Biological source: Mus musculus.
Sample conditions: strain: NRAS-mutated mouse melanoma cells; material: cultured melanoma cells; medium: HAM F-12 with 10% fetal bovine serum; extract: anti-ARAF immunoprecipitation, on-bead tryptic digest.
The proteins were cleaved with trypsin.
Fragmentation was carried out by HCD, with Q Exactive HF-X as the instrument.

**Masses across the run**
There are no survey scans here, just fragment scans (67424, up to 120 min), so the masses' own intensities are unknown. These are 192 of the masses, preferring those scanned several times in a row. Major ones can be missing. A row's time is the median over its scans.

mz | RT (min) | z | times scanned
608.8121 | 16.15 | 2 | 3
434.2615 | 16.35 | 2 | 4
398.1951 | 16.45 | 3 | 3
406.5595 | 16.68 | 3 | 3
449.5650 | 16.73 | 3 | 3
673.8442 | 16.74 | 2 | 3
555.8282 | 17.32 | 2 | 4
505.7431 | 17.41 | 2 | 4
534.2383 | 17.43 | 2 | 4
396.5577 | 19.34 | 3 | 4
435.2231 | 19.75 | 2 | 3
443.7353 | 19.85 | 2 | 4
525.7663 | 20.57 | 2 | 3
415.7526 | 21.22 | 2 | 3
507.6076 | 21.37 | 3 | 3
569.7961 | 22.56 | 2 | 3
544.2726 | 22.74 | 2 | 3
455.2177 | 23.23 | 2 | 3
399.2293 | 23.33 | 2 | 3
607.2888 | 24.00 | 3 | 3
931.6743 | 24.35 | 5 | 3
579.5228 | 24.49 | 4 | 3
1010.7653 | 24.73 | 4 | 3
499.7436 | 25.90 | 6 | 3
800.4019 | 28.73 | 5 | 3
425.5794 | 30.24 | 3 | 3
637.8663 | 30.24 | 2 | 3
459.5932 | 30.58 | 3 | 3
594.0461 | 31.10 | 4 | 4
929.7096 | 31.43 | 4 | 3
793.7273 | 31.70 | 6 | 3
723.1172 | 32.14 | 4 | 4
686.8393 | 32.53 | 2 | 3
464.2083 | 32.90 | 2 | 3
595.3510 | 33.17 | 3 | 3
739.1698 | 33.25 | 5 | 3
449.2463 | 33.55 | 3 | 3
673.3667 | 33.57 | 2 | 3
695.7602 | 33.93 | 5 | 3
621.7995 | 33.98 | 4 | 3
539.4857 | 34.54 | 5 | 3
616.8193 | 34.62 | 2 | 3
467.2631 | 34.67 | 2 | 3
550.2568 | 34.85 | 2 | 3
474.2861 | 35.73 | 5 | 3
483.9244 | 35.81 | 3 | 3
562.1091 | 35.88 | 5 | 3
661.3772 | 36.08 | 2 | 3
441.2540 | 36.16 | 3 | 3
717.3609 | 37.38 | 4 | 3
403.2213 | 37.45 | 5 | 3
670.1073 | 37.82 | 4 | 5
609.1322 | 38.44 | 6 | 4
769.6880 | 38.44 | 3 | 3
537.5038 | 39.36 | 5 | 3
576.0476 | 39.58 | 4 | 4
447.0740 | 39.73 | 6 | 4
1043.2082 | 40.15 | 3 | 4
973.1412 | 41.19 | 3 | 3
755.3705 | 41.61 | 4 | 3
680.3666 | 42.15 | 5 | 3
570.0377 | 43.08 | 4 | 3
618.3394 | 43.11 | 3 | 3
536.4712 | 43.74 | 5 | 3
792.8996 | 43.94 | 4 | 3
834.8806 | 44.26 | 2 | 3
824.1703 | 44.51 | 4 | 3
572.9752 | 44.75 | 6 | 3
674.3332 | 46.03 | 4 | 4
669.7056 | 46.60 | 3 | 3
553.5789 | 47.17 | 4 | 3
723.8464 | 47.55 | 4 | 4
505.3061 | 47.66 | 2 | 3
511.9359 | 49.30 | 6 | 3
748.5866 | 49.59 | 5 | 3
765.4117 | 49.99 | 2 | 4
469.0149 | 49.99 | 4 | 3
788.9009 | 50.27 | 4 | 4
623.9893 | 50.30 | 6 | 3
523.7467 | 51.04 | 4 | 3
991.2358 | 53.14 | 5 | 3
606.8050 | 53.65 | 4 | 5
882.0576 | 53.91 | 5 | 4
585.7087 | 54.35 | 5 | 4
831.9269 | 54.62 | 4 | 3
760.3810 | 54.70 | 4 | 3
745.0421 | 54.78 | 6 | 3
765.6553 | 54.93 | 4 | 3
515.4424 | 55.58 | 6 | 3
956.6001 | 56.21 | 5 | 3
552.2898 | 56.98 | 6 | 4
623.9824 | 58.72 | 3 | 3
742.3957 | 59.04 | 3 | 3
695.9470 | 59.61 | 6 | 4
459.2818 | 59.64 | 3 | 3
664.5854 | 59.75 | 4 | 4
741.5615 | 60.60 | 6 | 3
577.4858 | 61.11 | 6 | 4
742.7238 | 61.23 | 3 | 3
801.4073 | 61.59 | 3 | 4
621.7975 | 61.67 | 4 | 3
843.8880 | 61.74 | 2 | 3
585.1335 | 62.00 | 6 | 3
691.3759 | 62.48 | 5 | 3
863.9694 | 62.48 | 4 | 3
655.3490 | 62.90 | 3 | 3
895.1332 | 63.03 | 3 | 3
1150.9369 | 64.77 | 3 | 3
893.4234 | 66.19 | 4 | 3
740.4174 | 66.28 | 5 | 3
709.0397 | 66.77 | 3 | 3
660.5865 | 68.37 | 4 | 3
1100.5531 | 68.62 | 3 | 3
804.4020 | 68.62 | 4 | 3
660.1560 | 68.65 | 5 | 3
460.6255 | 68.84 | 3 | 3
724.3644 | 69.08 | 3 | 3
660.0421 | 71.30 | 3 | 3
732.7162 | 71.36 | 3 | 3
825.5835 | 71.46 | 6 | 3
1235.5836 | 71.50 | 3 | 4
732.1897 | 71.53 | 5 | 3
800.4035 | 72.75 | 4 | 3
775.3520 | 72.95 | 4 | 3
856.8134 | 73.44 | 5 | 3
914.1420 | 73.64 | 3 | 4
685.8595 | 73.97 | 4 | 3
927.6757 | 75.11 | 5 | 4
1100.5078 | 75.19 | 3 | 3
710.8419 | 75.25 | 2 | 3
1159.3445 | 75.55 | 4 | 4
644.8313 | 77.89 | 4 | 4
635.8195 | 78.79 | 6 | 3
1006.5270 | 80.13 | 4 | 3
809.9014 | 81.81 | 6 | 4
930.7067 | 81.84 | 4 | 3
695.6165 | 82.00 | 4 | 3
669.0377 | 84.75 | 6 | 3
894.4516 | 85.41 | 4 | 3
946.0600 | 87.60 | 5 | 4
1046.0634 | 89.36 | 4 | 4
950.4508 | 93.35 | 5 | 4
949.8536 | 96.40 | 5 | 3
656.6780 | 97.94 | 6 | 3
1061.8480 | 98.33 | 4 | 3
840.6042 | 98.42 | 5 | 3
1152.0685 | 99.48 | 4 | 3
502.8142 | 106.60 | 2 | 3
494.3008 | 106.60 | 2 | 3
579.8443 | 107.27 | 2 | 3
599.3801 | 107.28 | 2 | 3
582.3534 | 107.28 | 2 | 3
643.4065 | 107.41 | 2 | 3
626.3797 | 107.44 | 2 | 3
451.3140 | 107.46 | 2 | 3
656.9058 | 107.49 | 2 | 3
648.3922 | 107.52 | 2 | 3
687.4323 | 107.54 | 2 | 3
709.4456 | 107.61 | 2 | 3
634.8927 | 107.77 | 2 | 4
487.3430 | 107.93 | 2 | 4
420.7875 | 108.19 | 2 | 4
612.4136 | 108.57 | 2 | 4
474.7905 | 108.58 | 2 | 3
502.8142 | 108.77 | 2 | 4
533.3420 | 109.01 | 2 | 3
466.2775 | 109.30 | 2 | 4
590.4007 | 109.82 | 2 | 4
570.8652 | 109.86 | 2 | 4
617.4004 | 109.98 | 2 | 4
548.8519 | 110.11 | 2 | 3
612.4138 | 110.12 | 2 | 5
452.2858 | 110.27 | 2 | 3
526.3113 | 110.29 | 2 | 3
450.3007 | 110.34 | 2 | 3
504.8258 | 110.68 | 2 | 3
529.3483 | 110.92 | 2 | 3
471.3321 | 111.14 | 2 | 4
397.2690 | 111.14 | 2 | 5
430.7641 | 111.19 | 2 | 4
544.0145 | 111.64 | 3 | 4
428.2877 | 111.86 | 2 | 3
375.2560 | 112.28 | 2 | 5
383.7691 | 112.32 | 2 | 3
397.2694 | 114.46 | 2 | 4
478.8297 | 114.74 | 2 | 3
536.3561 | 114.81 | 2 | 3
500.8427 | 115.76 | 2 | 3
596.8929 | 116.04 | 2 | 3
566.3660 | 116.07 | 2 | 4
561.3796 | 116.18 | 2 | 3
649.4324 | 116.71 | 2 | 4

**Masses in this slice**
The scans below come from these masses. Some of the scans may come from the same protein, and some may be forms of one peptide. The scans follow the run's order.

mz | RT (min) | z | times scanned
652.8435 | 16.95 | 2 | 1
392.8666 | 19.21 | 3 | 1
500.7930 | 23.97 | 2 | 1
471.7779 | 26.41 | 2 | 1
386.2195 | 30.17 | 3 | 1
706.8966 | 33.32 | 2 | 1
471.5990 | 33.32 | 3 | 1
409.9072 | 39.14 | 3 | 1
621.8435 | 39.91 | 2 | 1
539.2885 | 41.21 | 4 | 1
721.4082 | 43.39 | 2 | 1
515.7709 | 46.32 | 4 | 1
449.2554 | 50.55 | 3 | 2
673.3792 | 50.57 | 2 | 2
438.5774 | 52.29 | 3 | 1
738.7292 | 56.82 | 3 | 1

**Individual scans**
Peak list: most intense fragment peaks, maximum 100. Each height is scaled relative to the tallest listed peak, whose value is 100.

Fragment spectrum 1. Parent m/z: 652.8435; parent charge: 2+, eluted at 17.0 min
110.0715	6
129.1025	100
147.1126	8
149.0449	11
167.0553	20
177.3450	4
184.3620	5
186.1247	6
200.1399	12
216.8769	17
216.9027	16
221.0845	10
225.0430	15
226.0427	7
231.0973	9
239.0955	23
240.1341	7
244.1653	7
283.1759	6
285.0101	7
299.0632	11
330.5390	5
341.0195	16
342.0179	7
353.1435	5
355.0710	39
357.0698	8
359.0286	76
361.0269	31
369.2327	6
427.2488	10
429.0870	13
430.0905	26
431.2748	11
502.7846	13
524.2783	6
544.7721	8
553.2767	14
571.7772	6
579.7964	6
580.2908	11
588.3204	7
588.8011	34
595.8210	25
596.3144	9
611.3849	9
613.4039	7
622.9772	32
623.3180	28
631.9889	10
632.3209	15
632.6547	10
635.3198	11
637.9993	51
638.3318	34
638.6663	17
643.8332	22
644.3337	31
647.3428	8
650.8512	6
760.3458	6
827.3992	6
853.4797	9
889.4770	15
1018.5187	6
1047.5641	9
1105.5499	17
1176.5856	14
Fragment annotation:
- 147.1126: y1 +K
- 431.2748: y3 +RQ
- 889.4770: y7
- 1018.5187: y8 +E
- 1105.5499: y9 +S
- 553.2767: y9++
- 1176.5856: y10 +A
- 588.8011: y10++
- 200.1399: b2 +KA
- 579.7964: b10++
- 129.1025: y1-H2O
- 544.7721: y9-NH3++
- 580.2908: y10-NH3++
- 643.8332: precursor-H2O++
- 644.3337: precursor-NH3++
Hits: {"KASESELERQK": "99%"}
Protein: Plectin (Plec, Q9QXS1)

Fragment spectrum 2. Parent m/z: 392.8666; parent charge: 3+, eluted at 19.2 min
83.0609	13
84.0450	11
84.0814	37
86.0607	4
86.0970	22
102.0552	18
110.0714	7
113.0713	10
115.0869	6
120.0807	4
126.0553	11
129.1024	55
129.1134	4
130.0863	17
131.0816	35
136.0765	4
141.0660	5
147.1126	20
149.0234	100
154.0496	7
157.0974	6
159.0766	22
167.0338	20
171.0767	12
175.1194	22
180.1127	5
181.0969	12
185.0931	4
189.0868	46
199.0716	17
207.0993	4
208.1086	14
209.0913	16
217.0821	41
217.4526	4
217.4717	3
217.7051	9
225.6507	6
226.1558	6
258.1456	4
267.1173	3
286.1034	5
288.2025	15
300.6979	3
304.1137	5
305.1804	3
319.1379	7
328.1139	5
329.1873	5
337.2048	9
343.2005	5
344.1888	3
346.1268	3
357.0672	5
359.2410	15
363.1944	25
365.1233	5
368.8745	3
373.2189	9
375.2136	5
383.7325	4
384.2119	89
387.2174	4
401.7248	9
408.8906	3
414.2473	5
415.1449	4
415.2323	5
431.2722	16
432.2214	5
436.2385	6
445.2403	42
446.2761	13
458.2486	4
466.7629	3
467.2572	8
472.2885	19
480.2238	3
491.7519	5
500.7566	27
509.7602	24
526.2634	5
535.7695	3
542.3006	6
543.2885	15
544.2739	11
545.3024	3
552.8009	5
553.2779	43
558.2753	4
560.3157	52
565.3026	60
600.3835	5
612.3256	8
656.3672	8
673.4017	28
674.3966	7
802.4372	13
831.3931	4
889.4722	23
Against scan 1, the neutral mass is about 128.09 Da lighter. Recurring here: scan 1's y1, y3, y7 and y9++.
Fragment annotation:
- 147.1126: y1 +K
- 431.2722: y3 +RQ
- 560.3157: y4 +E
- 673.4017: y5 +L
- 337.2048: y5++
- 802.4372: y6 +E
- 401.7248: y6++
- 889.4722: y7 +S
- 445.2403: y7++
- 509.7602: y8++ +E
- 553.2779: y9++ +S
- 159.0766: b2 +AS
- 129.1024: y1-H2O
- 130.0863: y1-NH3
- 258.1456: y2-NH3
- 414.2473: y3-NH3
- 542.3006: y4-H2O
- 543.2885: y4-NH3
- 656.3672: y5-NH3
- 436.2385: y7-H2O++
- 500.7566: y8-H2O++
- 544.2739: y9-H2O++
- 141.0660: b2-H2O
- 131.0816: a2
- 286.1034: int SES-H2O
- 304.1137: int SES
- 328.1139: int ESE-H2O
- 346.1268: int ESE
- 84.0450: imm(E-H2O)
- 84.0814: imm(K-NH3)
- 86.0970: imm(L/I)
- 102.0552: imm(E)
- 129.1134: imm(R)
Hits: {"ASESELERQK": "99%"}
Protein: Plectin (Plec, Q9QXS1)

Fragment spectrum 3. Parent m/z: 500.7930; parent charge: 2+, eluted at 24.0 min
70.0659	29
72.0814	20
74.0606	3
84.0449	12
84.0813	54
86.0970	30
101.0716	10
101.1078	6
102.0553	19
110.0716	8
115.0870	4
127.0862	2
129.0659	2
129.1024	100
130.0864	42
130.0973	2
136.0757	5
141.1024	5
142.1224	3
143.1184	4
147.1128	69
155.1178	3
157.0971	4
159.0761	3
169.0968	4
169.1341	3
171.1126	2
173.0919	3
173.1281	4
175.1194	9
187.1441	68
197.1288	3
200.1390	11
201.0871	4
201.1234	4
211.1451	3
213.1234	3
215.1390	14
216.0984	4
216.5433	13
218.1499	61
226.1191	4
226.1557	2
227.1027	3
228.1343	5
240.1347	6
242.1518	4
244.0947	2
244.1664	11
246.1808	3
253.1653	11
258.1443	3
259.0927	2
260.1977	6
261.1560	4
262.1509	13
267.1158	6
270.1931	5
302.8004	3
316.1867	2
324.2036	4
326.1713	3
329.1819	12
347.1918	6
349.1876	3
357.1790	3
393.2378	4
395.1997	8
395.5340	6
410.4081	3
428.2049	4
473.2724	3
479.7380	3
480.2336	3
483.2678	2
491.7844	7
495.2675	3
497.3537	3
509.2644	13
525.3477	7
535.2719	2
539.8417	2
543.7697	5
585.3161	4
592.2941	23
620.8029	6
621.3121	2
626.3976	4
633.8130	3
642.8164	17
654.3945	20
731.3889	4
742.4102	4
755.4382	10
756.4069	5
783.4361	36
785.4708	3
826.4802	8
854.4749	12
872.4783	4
Fragment annotation:
- 147.1128: y1 +K
- 218.1499: y2 +A
- 347.1918: y3 +E
- 731.3889: y7
- 270.1931: b2 +LR
- 525.3477: b5 +ALA
- 654.3945: b6 +E
- 783.4361: b7 +E
- 854.4749: b8 +A
- 129.1024: y1-H2O
- 130.0864: y1-NH3
- 200.1390: y2-H2O
- 201.1234: y2-NH3
- 329.1819: y3-H2O
- 253.1653: b2-NH3
- 324.2036: b3-NH3
- 497.3537: a5
- 626.3976: a6
- 755.4382: a7
- 826.4802: a8
- 491.7844: precursor-H2O++
- 84.0449: imm(E-H2O)
- 84.0813: imm(K-NH3)
- 86.0970: imm(L/I)
- 101.1078: imm(K)
- 102.0553: imm(E)
Hits: {"LRALAEEAK": "99%"}
Protein: Plectin (Plec, Q9QXS1)

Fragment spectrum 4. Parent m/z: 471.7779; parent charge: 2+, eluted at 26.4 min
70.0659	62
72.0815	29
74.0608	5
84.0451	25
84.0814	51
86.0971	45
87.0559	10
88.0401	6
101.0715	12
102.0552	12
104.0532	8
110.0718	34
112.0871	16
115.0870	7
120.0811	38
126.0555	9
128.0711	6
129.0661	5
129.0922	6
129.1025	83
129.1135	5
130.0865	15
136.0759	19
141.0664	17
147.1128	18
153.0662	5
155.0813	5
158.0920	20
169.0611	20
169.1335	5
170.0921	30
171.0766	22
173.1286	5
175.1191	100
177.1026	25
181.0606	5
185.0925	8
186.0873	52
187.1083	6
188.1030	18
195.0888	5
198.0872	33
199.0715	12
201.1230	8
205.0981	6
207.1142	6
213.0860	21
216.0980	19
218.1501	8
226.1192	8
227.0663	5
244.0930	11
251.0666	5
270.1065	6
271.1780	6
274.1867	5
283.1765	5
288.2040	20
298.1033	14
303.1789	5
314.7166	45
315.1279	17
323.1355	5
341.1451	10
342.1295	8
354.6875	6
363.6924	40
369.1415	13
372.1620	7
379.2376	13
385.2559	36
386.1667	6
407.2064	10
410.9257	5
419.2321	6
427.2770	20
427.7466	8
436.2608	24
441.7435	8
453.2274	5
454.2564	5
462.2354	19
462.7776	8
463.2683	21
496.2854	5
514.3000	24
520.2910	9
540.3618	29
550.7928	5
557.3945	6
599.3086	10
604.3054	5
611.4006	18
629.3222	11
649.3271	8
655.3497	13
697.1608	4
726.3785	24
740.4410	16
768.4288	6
Fragment annotation:
- 175.1191: y1 +R
- 288.2040: y2 +L
- 557.3945: y4 +LR
- 314.7166: y5++ +A
- 379.2376: y6++ +E
- 436.2608: y7++ +N
- 186.0873: b2 +AN
- 315.1279: b3 +E
- 386.1667: b4 +A
- 655.3497: b6 +LR
- 768.4288: b7 +L
- 271.1780: y2-NH3
- 427.2770: y3-NH3
- 540.3618: y4-NH3
- 611.4006: y5-NH3
- 740.4410: y6-NH3
- 427.7466: y7-NH3++
- 169.0611: b2-NH3
- 298.1033: b3-NH3
- 369.1415: b4-NH3
- 158.0920: a2
- 462.7776: precursor-H2O++
- 463.2683: precursor-NH3++
- 84.0451: imm(E-H2O)
- 86.0971: imm(L/I)
- 87.0559: imm(N)
- 102.0552: imm(E)
- 112.0871: imm(R-NH3)
- 129.1135: imm(R)
Hits: {"ANEALRLR": "99%"}
Protein: Plectin (Plec, Q9QXS1)

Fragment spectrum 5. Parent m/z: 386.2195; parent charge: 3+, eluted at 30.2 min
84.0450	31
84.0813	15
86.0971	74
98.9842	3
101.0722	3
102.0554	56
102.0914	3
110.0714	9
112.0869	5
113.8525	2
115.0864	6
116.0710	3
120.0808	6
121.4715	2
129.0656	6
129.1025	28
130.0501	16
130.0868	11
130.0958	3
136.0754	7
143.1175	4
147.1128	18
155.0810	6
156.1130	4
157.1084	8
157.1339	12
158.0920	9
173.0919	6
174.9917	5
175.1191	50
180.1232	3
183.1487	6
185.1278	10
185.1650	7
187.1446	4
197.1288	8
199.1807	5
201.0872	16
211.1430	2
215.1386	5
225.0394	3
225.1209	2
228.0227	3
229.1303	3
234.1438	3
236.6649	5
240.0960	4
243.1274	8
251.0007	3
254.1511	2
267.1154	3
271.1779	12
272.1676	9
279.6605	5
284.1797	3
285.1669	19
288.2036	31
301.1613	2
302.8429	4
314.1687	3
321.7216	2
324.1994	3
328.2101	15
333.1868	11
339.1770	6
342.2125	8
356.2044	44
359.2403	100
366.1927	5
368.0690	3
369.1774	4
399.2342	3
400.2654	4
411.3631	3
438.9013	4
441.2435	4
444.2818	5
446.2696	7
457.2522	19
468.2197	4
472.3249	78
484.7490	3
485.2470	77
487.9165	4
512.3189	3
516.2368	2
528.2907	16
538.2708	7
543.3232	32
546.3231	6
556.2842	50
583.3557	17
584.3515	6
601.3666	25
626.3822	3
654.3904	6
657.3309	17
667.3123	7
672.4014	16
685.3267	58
Fragment annotation:
- 175.1191: y1 +R
- 288.2036: y2 +L
- 359.2403: y3 +A
- 180.1232: y3++
- 472.3249: y4 +L
- 236.6649: y4++
- 601.3666: y5 +E
- 672.4014: y6 +A
- 285.1669: b2 +RQ
- 356.2044: b3 +A
- 485.2470: b4 +E
- 243.1274: b4++
- 556.2842: b5 +A
- 685.3267: b6 +E
- 157.1084: y1-H2O
- 158.0920: y1-NH3
- 271.1779: y2-NH3
- 342.2125: y3-NH3
- 583.3557: y5-H2O
- 654.3904: y6-H2O
- 339.1770: b3-NH3
- 468.2197: b4-NH3
- 538.2708: b5-H2O
- 667.3123: b6-H2O
- 328.2101: a3
- 457.2522: a4
- 528.2907: a5
- 657.3309: a6
- 157.1339: int LA-CO
- 173.0919: int AE-CO
- 185.1278: int LA
- 201.0872: int AE
- 314.1687: int AEL
- 84.0450: imm(E-H2O)
- 86.0971: imm(L/I)
- 101.0722: imm(Q)
- 102.0554: imm(E)
- 112.0869: imm(R-NH3)
Hits: {"RQAEAELALR": "99%"}
Protein: Plectin (Plec, Q9QXS1)

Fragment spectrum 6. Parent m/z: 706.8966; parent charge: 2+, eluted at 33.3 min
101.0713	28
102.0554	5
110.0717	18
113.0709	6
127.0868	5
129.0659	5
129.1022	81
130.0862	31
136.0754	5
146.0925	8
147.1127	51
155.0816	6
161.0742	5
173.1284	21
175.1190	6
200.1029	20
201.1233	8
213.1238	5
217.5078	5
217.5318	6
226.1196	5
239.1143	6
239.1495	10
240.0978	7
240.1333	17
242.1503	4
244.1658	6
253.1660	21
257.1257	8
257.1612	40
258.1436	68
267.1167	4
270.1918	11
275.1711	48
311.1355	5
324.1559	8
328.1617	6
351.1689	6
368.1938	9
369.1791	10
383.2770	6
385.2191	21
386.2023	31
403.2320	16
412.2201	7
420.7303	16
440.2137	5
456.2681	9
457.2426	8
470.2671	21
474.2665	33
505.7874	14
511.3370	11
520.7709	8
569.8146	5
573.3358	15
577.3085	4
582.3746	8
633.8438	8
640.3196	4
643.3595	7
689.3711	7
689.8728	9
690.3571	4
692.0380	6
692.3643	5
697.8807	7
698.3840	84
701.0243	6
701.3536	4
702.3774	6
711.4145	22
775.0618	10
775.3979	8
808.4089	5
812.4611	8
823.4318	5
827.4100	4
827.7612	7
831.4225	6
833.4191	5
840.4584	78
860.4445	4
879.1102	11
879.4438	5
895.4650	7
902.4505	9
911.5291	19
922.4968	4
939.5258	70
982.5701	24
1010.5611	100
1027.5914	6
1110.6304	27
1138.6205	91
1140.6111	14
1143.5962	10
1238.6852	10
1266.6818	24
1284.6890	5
Fragment annotation:
- 147.1127: y1 +K
- 275.1711: y2 +Q
- 403.2320: y3 +Q
- 474.2665: y4 +A
- 573.3358: y5 +V
- 702.3774: y6 +E
- 831.4225: y7 +E
- 902.4505: y8 +A
- 1143.5962: y10 +LQ
- 270.1918: b2 +LR
- 383.2770: b3 +L
- 511.3370: b4 +Q
- 582.3746: b5 +A
- 711.4145: b6 +E
- 840.4584: b7 +E
- 420.7303: b7++
- 939.5258: b8 +V
- 470.2671: b8++
- 1010.5611: b9 +A
- 505.7874: b9++
- 1138.6205: b10 +Q
- 569.8146: b10++
- 1266.6818: b11 +Q
- 633.8438: b11++
- 129.1022: y1-H2O
- 130.0862: y1-NH3
- 257.1612: y2-H2O
- 258.1436: y2-NH3
- 385.2191: y3-H2O
- 386.2023: y3-NH3
- 457.2426: y4-NH3
- 253.1660: b2-NH3
- 823.4318: b7-NH3
- 412.2201: b7-NH3++
- 922.4968: b8-NH3
- 812.4611: a7
- 911.5291: a8
- 982.5701: a9
- 1110.6304: a10
- 1238.6852: a11
- 698.3840: precursor-NH3++
- 200.1029: int QA
- 242.1503: int LQ
- 257.1257: int QQ
- 328.1617: int AQQ
- 101.0713: imm(Q)
- 102.0554: imm(E)
Hits: {"LRLQAEEVAQQK": "99%"}
Protein: Plectin (Plec, Q9QXS1)

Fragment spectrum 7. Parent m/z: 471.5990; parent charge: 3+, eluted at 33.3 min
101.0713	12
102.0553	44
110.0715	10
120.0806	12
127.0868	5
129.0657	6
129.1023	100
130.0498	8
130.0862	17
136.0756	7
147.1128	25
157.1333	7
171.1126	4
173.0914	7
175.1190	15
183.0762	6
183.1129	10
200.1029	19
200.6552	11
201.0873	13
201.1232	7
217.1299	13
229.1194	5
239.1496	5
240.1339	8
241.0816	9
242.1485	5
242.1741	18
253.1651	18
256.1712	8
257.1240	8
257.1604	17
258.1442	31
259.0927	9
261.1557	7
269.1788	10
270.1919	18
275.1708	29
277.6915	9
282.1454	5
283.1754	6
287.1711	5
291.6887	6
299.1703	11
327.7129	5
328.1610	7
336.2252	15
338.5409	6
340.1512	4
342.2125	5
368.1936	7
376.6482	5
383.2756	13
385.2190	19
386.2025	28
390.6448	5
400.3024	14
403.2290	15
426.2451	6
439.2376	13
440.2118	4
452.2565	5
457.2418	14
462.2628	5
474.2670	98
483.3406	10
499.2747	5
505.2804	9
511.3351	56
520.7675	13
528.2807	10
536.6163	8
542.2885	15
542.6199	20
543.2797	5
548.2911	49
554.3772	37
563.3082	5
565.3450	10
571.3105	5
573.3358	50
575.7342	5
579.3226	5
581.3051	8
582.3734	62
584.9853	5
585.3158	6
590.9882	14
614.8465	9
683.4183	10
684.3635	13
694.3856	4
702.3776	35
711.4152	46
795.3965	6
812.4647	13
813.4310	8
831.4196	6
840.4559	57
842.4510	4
The same neutral mass as scan 6, in a different charge state and at about the same time. Shared peaks include that scan's b7, y1, y2, y3, y4, y5, y6 and y7.
Fragment annotation:
- 147.1128: y1 +K
- 275.1708: y2 +Q
- 403.2290: y3 +Q
- 474.2670: y4 +A
- 573.3358: y5 +V
- 287.1711: y5++
- 702.3776: y6 +E
- 831.4196: y7 +E
- 270.1919: b2 +LR
- 383.2756: b3 +L
- 511.3351: b4 +Q
- 256.1712: b4++
- 582.3734: b5 +A
- 291.6887: b5++
- 711.4152: b6 +E
- 840.4559: b7 +E
- 129.1023: y1-H2O
- 130.0862: y1-NH3
- 257.1604: y2-H2O
- 258.1442: y2-NH3
- 385.2190: y3-H2O
- 386.2025: y3-NH3
- 457.2418: y4-NH3
- 684.3635: y6-H2O
- 253.1651: b2-NH3
- 127.0868: b2-NH3++
- 565.3450: b5-NH3
- 283.1754: b5-NH3++
- 694.3856: b6-NH3
- 483.3406: a4
- 554.3772: a5
- 683.4183: a6
- 812.4647: a7
- 171.1126: int VA
- 173.0914: int AE-CO
- 183.0762: int AE-H2O
- 200.1029: int QA
- 201.0873: int AE
- 201.1232: int EV-CO
- 229.1194: int EV
- 241.0816: int EE-H2O
- 242.1485: int LQ
- 257.1240: int QQ
- 259.0927: int EE
- 299.1703: int VAQ
- 328.1610: int AQQ
- 101.0713: imm(Q)
- 102.0553: imm(E)
Hits: {"LRLQAEEVAQQK": "99%"}
Protein: Plectin (Plec, Q9QXS1)

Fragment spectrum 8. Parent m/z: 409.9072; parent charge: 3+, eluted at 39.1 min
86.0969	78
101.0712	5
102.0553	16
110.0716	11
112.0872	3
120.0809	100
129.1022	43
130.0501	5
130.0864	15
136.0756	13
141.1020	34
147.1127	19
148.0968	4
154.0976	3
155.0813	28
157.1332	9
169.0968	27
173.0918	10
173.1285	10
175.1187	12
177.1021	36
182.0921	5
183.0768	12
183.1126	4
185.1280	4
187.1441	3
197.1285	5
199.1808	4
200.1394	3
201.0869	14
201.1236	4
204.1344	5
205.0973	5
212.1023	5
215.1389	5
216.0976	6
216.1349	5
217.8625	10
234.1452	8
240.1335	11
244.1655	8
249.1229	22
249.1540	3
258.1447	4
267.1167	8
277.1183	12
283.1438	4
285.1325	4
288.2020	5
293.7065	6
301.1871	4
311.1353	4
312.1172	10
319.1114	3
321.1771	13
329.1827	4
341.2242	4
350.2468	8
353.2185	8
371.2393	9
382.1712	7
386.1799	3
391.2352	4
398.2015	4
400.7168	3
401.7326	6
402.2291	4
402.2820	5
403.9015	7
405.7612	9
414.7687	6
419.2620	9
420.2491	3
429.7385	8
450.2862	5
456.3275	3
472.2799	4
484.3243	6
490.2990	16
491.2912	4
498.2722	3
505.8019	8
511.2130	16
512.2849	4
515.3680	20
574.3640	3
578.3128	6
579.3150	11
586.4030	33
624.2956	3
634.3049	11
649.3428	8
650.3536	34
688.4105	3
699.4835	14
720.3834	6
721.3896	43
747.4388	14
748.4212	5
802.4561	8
Fragment annotation:
- 147.1127: y1 +K
- 402.2820: y3 +RV
- 515.3680: y4 +L
- 586.4030: y5 +A
- 293.7065: y5++
- 699.4835: y6 +L
- 350.2468: y6++
- 414.7687: y7++ +E
- 450.2862: y8++ +A
- 129.1022: y1-H2O
- 130.0864: y1-NH3
- 405.7612: y7-H2O++
- 505.8019: y9-H2O++
- 182.0921: b2-H2O
- 183.0768: b2-NH3
- 311.1353: b3-H2O
- 312.1172: b3-NH3
- 382.1712: b4-H2O
- 511.2130: b5-H2O
- 624.2956: b6-H2O
- 101.0712: a1
- 403.9015: precursor-H2O+++
- 86.0969: imm(L/I)
- 102.0553: imm(E)
- 112.0872: imm(R-NH3)
Hits: {"QAEAELALRVK": "99%"}
Protein: Plectin (Plec, Q9QXS1)

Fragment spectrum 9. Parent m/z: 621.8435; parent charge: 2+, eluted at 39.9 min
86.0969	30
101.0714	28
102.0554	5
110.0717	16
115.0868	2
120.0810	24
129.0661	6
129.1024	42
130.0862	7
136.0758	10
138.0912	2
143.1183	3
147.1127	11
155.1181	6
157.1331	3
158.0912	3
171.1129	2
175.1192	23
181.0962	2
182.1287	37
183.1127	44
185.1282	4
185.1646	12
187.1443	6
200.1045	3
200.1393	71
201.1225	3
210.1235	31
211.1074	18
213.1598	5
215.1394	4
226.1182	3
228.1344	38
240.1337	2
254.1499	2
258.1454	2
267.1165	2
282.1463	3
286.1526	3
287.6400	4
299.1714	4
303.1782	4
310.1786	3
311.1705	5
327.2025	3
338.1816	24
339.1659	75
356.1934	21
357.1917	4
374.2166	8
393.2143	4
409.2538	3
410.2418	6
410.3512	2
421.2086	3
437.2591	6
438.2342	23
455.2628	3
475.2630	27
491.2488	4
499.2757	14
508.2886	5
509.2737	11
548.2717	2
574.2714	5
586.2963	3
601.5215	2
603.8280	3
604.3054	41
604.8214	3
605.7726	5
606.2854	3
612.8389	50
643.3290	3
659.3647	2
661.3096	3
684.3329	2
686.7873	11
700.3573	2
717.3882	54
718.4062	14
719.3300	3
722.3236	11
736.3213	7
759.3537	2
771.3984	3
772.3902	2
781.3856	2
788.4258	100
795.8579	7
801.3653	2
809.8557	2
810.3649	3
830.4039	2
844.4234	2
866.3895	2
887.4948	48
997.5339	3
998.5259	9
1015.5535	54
Fragment annotation:
- 175.1192: y1 +R
- 303.1782: y2 +Q
- 374.2166: y3 +A
- 475.2630: y4 +T
- 604.3054: y5 +E
- 717.3882: y6 +L
- 788.4258: y7 +A
- 887.4948: y8 +V
- 1015.5535: y9 +Q
- 228.1344: b2 +QV
- 356.1934: b3 +Q
- 455.2628: b4 +V
- 158.0912: y1-NH3
- 286.1526: y2-NH3
- 357.1917: y3-NH3
- 586.2963: y5-H2O
- 700.3573: y6-NH3
- 771.3984: y7-NH3
- 998.5259: y9-NH3
- 499.2757: y9-H2O++
- 210.1235: b2-H2O
- 211.1074: b2-NH3
- 338.1816: b3-H2O
- 339.1659: b3-NH3
- 438.2342: b4-NH3
- 509.2737: b5-NH3
- 101.0714: a1
- 200.1393: a2
- 612.8389: precursor-H2O++
- 143.1183: int VA-CO
- 157.1331: int AL-CO
- 171.1129: int VA
- 185.1282: int AL
- 200.1045: int AQ
- 299.1714: int QVA
- 327.2025: int VQV
- 86.0969: imm(L/I)
- 102.0554: imm(E)
Hits: {"QVQVALETAQR": "99%"}
Protein: Plectin (Plec, Q9QXS1)

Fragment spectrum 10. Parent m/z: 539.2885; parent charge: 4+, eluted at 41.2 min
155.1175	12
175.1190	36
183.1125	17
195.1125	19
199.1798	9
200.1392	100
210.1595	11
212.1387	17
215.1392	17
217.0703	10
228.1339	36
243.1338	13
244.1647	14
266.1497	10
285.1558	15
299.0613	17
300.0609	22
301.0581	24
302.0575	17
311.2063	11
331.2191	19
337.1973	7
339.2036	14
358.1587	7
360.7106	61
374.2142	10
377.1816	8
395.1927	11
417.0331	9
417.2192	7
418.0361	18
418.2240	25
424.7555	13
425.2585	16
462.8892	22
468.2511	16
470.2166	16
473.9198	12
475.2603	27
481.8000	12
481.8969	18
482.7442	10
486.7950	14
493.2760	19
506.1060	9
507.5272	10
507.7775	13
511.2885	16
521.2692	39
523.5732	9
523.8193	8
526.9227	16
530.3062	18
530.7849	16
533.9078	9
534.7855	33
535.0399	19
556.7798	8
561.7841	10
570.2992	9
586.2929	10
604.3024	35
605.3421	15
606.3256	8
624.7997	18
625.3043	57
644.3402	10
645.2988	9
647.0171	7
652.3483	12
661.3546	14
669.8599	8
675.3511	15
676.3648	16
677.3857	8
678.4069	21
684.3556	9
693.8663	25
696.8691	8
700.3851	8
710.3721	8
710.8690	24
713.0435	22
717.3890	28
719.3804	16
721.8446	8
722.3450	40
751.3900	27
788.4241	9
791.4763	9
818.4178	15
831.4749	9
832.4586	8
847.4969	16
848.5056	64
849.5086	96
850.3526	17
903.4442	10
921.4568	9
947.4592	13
Against scan 9, the neutral mass is about 911.45 Da heavier. Shared peaks include that scan's y1, y3, y4, y5, y6 and y7.
Fragment annotation:
- 175.1190: y1 +R
- 374.2142: y3 +AQ
- 475.2603: y4 +T
- 604.3024: y5 +E
- 717.3890: y6 +L
- 788.4241: y7 +A
- 652.3483: y17+++
- 570.2992: b10++
- 719.3804: b13++ +QVA
- 586.2929: y5-H2O
- 561.7841: b10-NH3++
- 675.3511: b12-NH3++
- 710.3721: b13-H2O++
- 710.8690: b13-NH3++
- 534.7855: precursor-H2O++++
- 535.0399: precursor-H2O++++ 13C
Hits: {"QAEAERARQVQVALETAQR": "90%"}
Protein: Plectin (Plec, Q9QXS1)

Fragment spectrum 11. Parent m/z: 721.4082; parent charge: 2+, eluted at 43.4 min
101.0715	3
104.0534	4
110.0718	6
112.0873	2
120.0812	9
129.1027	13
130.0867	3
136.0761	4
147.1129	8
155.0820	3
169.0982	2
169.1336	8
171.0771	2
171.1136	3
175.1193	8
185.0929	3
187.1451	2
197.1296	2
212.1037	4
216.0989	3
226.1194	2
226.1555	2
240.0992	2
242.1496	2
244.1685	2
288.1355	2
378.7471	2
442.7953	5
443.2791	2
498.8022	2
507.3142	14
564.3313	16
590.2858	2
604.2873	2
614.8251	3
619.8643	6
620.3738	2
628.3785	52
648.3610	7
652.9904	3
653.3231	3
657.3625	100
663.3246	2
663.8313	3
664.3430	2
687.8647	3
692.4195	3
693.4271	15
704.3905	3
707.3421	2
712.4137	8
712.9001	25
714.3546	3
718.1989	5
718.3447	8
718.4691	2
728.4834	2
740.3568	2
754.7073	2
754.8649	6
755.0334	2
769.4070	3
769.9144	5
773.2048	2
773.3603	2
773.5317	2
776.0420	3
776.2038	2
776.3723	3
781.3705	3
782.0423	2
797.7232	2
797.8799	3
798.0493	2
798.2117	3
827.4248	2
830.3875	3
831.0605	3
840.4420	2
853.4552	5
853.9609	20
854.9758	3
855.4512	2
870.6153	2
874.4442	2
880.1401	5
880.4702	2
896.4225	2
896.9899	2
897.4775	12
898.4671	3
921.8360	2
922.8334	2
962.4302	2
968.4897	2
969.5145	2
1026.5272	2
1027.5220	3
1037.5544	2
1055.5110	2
Fragment annotation:
- 147.1129: y1 +K
- 728.4834: y6
- 442.7953: y7++ +R
- 507.3142: y8++ +E
- 628.3785: y10++ +IE
- 714.3546: b6
- 827.4248: b7 +L
- 898.4671: b8 +A
- 1026.5272: b9 +Q
- 648.3610: b11++ +LR
- 129.1027: y1-H2O
- 130.0867: y1-NH3
- 498.8022: y8-NH3++
- 619.8643: y10-NH3++
- 712.4137: precursor-H2O++
- 712.9001: precursor-NH3++
- 101.0715: imm(Q)
- 112.0873: imm(R-NH3)
Hits: {"ADIEERLAQLRK": "99%"}
Protein: Plectin (Plec, Q9QXS1)

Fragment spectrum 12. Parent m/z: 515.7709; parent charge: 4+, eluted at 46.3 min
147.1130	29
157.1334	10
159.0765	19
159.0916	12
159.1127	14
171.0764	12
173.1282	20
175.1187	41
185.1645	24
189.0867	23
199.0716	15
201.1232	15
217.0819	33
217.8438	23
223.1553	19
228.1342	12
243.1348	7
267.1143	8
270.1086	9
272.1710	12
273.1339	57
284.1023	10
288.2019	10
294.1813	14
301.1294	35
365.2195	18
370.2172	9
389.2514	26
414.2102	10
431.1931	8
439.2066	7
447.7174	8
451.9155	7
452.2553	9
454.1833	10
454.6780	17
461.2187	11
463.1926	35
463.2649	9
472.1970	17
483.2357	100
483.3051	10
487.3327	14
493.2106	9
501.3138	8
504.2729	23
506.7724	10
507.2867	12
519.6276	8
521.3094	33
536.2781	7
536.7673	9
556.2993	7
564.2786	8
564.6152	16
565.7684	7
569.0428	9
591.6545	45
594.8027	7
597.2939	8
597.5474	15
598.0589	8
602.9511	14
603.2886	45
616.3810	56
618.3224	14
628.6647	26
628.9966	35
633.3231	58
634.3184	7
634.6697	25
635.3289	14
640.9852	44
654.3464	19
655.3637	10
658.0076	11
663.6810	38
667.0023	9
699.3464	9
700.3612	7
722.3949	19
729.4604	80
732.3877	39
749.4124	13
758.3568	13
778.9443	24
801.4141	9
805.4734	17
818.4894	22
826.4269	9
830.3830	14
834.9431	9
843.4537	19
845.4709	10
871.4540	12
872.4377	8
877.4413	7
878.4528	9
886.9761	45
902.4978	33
Against scan 2, the neutral mass is about 883.48 Da heavier. Recurring here: scan 2's b2. Shifted by that mass, divided by the ion's charge: that scan's y5++ to 778.9443 (y13++ here), y6++ to 843.4537 (y14++ here), y7++ to 886.9761 (y15++ here).
Fragment annotation:
- 175.1187: y1 +R
- 288.2019: y2 +L
- 389.2514: y3 +T
- 504.2729: y4 +D
- 633.3231: y5 +E
- 732.3877: y6 +V
- 845.4709: y7 +L
- 902.4978: y8 +G
- 722.3949: y12++
- 778.9443: y13++ +L
- 519.6276: y13+++
- 843.4537: y14++ +E
- 886.9761: y15++ +S
- 591.6545: y15+++
- 634.6697: y16+++ +E
- 663.6810: y17+++ +S
- 159.0765: b2 +AS
- 507.2867: y9-NH3++
- 834.9431: y14-NH3++
- 878.4528: y15-NH3++
- 270.1086: b3-H2O
- 414.2102: int ERQ
Hits: {"ASESELERQKGLVEDTLR": "99%"}
Protein: Plectin (Plec, Q9QXS1)

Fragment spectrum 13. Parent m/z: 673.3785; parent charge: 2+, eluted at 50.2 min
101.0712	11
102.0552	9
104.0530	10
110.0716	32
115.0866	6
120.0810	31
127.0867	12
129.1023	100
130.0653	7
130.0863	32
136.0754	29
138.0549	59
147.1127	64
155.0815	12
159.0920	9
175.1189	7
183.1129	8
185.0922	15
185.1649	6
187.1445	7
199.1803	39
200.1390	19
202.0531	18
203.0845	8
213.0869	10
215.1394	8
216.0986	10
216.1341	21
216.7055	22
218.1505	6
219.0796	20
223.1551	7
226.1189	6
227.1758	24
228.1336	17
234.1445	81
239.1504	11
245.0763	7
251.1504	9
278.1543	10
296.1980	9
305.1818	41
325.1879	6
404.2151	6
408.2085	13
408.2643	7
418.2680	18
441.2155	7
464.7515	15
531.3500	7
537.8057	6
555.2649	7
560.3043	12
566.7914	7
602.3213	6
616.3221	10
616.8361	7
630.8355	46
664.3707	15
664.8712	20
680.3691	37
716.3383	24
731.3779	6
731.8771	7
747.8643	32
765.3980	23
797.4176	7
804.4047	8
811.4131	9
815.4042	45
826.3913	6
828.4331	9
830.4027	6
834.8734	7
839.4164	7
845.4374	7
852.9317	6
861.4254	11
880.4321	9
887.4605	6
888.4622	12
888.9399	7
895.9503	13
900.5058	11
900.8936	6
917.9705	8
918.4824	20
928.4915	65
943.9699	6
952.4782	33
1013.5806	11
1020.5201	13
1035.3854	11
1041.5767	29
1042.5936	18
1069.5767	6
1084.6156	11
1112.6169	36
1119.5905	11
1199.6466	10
Fragment annotation:
- 147.1127: y1 +K
- 234.1445: y2 +S
- 305.1818: y3 +A
- 418.2680: y4 +L
- 531.3500: y5 +L
- 716.3383: b6
- 815.4042: b7 +V
- 408.2085: b7++
- 928.4915: b8 +L
- 464.7515: b8++
- 1041.5767: b9 +L
- 1112.6169: b10 +A
- 1199.6466: b11 +S
- 129.1023: y1-H2O
- 130.0863: y1-NH3
- 216.1341: y2-H2O
- 239.1504: b2-NH3
- 1013.5806: a9
- 1084.6156: a10
- 664.3707: precursor-H2O++
- 664.8712: precursor-NH3++
- 102.0552: imm(E)
- 104.0530: imm(M)
Hits: {"VRAEMEVLLASK": "99%"}
Protein: Plectin (Plec, Q9QXS1)

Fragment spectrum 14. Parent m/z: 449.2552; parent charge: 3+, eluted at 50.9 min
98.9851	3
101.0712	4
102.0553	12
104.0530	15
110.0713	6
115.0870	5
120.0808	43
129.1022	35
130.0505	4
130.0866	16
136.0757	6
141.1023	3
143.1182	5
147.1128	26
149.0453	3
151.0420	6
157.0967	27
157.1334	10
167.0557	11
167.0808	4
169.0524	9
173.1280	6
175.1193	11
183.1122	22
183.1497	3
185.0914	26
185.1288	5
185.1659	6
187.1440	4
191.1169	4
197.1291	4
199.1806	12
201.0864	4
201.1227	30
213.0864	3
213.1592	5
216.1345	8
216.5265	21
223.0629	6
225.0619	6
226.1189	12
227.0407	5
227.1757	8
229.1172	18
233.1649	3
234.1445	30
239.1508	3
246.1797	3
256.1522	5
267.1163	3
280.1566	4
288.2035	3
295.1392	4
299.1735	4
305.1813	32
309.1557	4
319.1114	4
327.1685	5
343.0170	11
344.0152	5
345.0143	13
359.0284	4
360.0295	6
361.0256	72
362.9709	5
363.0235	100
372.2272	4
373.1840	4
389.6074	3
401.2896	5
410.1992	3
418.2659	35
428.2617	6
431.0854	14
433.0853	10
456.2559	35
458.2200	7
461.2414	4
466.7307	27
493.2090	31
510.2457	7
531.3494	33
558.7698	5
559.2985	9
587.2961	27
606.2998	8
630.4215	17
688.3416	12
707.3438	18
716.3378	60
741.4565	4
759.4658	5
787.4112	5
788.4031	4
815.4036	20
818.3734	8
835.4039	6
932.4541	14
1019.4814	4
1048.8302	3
The same neutral mass as scan 13, at another charge. Shared peaks include scan 13's b6, b7, y1, y2, y3, y4 and y5.
Fragment annotation:
- 147.1128: y1 +K
- 234.1445: y2 +S
- 305.1813: y3 +A
- 418.2659: y4 +L
- 531.3494: y5 +L
- 630.4215: y6 +V
- 759.4658: y7 +E
- 456.2559: b4
- 587.2961: b5 +M
- 716.3378: b6 +E
- 815.4036: b7 +V
- 129.1022: y1-H2O
- 130.0866: y1-NH3
- 216.1345: y2-H2O
- 201.1227: y4-NH3++
- 741.4565: y7-H2O
- 239.1508: b2-NH3
- 120.0808: b2-NH3++
- 428.2617: a4
- 559.2985: a5
- 688.3416: a6
- 787.4112: a7
- 102.0553: imm(E)
- 104.0530: imm(M)
Hits: {"VRAEMEVLLASK": "99%"}
Protein: Plectin (Plec, Q9QXS1)

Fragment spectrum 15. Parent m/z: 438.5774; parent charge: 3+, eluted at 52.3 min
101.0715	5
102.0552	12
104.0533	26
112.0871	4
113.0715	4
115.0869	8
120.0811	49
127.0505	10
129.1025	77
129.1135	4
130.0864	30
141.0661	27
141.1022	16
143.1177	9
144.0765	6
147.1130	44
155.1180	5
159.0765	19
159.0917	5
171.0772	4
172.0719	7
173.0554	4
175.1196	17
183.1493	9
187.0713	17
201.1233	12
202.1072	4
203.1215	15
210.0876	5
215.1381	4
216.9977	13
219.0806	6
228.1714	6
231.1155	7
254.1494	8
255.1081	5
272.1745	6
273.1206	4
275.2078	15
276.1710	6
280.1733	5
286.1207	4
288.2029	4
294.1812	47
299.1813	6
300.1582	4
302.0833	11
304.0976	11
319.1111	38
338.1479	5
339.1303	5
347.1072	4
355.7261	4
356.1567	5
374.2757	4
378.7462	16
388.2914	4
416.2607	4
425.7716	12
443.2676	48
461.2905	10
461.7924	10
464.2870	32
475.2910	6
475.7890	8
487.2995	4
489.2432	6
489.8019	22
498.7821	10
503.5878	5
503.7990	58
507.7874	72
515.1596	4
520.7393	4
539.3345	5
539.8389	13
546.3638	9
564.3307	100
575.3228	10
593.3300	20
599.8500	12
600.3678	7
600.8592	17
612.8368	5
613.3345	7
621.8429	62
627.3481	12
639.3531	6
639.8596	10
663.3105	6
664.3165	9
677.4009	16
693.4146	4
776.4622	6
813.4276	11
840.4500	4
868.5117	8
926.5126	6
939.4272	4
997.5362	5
Relative to scan 11, the neutral mass is about 128.09 Da lighter. Moved by the same mass, divided by the ion's charge: that scan's y7++ to 378.7462 (y6++ here), y8++ to 443.2676 (y7++ here), y10++ to 564.3307 (y9++ here).
Fragment annotation:
- 175.1196: y1 +R
- 288.2029: y2 +L
- 416.2607: y3 +Q
- 487.2995: y4 +A
- 378.7462: y6++ +RL
- 443.2676: y7++ +E
- 507.7874: y8++ +E
- 564.3307: y9++ +I
- 621.8429: y10++ +D
- 187.0713: b2 +AD
- 300.1582: b3 +I
- 997.5362: y8-NH3
- 498.7821: y8-H2O++
- 612.8368: y10-H2O++
- 613.3345: y10-NH3++
- 159.0765: a2
- 101.0715: imm(Q)
- 102.0552: imm(E)
- 112.0871: imm(R-NH3)
- 129.1135: imm(R)
Hits: {"ADIEERLAQLR": "99%"}
Protein: Plectin (Plec, Q9QXS1)

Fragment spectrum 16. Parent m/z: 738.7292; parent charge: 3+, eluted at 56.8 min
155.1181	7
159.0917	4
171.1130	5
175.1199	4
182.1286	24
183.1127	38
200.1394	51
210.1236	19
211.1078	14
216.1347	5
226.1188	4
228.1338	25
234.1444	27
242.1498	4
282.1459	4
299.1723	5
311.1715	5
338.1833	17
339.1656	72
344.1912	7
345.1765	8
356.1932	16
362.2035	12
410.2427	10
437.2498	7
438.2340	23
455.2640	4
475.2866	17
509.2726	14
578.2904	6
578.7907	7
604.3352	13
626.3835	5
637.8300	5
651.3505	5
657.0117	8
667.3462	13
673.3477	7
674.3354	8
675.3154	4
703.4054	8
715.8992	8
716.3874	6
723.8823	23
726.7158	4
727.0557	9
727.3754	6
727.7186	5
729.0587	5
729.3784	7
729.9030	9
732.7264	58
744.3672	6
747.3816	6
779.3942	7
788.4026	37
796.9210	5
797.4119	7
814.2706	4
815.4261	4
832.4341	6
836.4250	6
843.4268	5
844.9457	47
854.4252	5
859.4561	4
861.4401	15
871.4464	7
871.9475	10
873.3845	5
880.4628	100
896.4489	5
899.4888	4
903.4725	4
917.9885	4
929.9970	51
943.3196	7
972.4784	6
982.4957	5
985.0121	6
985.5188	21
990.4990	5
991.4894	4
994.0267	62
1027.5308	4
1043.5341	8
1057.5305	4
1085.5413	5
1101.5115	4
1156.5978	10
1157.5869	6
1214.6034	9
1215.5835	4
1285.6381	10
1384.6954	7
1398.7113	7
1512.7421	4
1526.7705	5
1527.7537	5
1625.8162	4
Against scan 9, this peptide measures about 971.49 Da heavier. Shared peaks include that scan's b2, b3 and b4.
Fragment annotation:
- 234.1444: y2 +SK
- 362.2035: y3 +Q
- 475.2866: y4 +L
- 604.3352: y5 +E
- 703.4054: y6 +V
- 832.4341: y7 +E
- 903.4725: y8 +A
- 990.4990: y9 +S
- 637.8300: y11++ +QR
- 723.8823: y13++ +TA
- 788.4026: y14++ +E
- 844.9457: y15++ +L
- 880.4628: y16++ +A
- 929.9970: y17++ +V
- 994.0267: y18++ +Q
- 228.1338: b2 +QV
- 356.1932: b3 +Q
- 455.2640: b4 +V
- 216.1347: y2-H2O
- 344.1912: y3-H2O
- 345.1765: y3-NH3
- 779.3942: y14-H2O++
- 836.4250: y15-NH3++
- 871.4464: y16-H2O++
- 871.9475: y16-NH3++
- 985.0121: y18-H2O++
- 985.5188: y18-NH3++
- 210.1236: b2-H2O
- 211.1078: b2-NH3
- 338.1833: b3-H2O
- 339.1656: b3-NH3
- 437.2498: b4-H2O
- 438.2340: b4-NH3
- 509.2726: b5-NH3
- 747.3816: b14-H2O++
- 796.9210: b15-H2O++
- 797.4119: b15-NH3++
- 861.4401: b16-H2O++
- 917.9885: b17-H2O++
- 982.4957: b18-NH3++
- 200.1394: a2
- 732.7264: precursor-H2O+++
- 171.1130: int VA
- 242.1498: int LQ
- 299.1723: int QVA
Hits: {"QVQVALETAQRSAEVELQSK": "99%"}
Protein: Plectin (Plec, Q9QXS1)

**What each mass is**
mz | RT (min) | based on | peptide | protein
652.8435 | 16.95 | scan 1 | KASESELERQK | Plec
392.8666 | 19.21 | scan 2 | ASESELERQK | Plec
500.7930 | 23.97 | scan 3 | LRALAEEAK | Plec
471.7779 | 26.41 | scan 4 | ANEALRLR | Plec
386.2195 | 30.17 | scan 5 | RQAEAELALR | Plec
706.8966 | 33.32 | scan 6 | LRLQAEEVAQQK | Plec
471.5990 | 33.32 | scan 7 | LRLQAEEVAQQK | Plec
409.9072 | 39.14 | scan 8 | QAEAELALRVK | Plec
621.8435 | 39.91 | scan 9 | QVQVALETAQR | Plec
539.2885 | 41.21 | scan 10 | QAEAERARQVQVALETAQR | Plec
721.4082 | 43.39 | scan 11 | ADIEERLAQLRK | Plec
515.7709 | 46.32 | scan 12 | ASESELERQKGLVEDTLR | Plec
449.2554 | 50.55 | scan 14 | VRAEMEVLLASK | Plec
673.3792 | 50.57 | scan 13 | VRAEMEVLLASK | Plec
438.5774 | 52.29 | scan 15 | ADIEERLAQLR | Plec
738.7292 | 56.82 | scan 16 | QVQVALETAQRSAEVELQSK | Plec

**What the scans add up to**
- Scans 1, 2, 3, 4, 5, 6, 7, 8, 9, 10, 11, 12, 13, 14, 15 and 16: 14 peptides of Plectin (Plec, Q9QXS1). These scans cover residues 1656-1667, 1699-1726, 1783-1800, 1905-1916, 1951-1959 and 2034-2063 of its 4691 residues.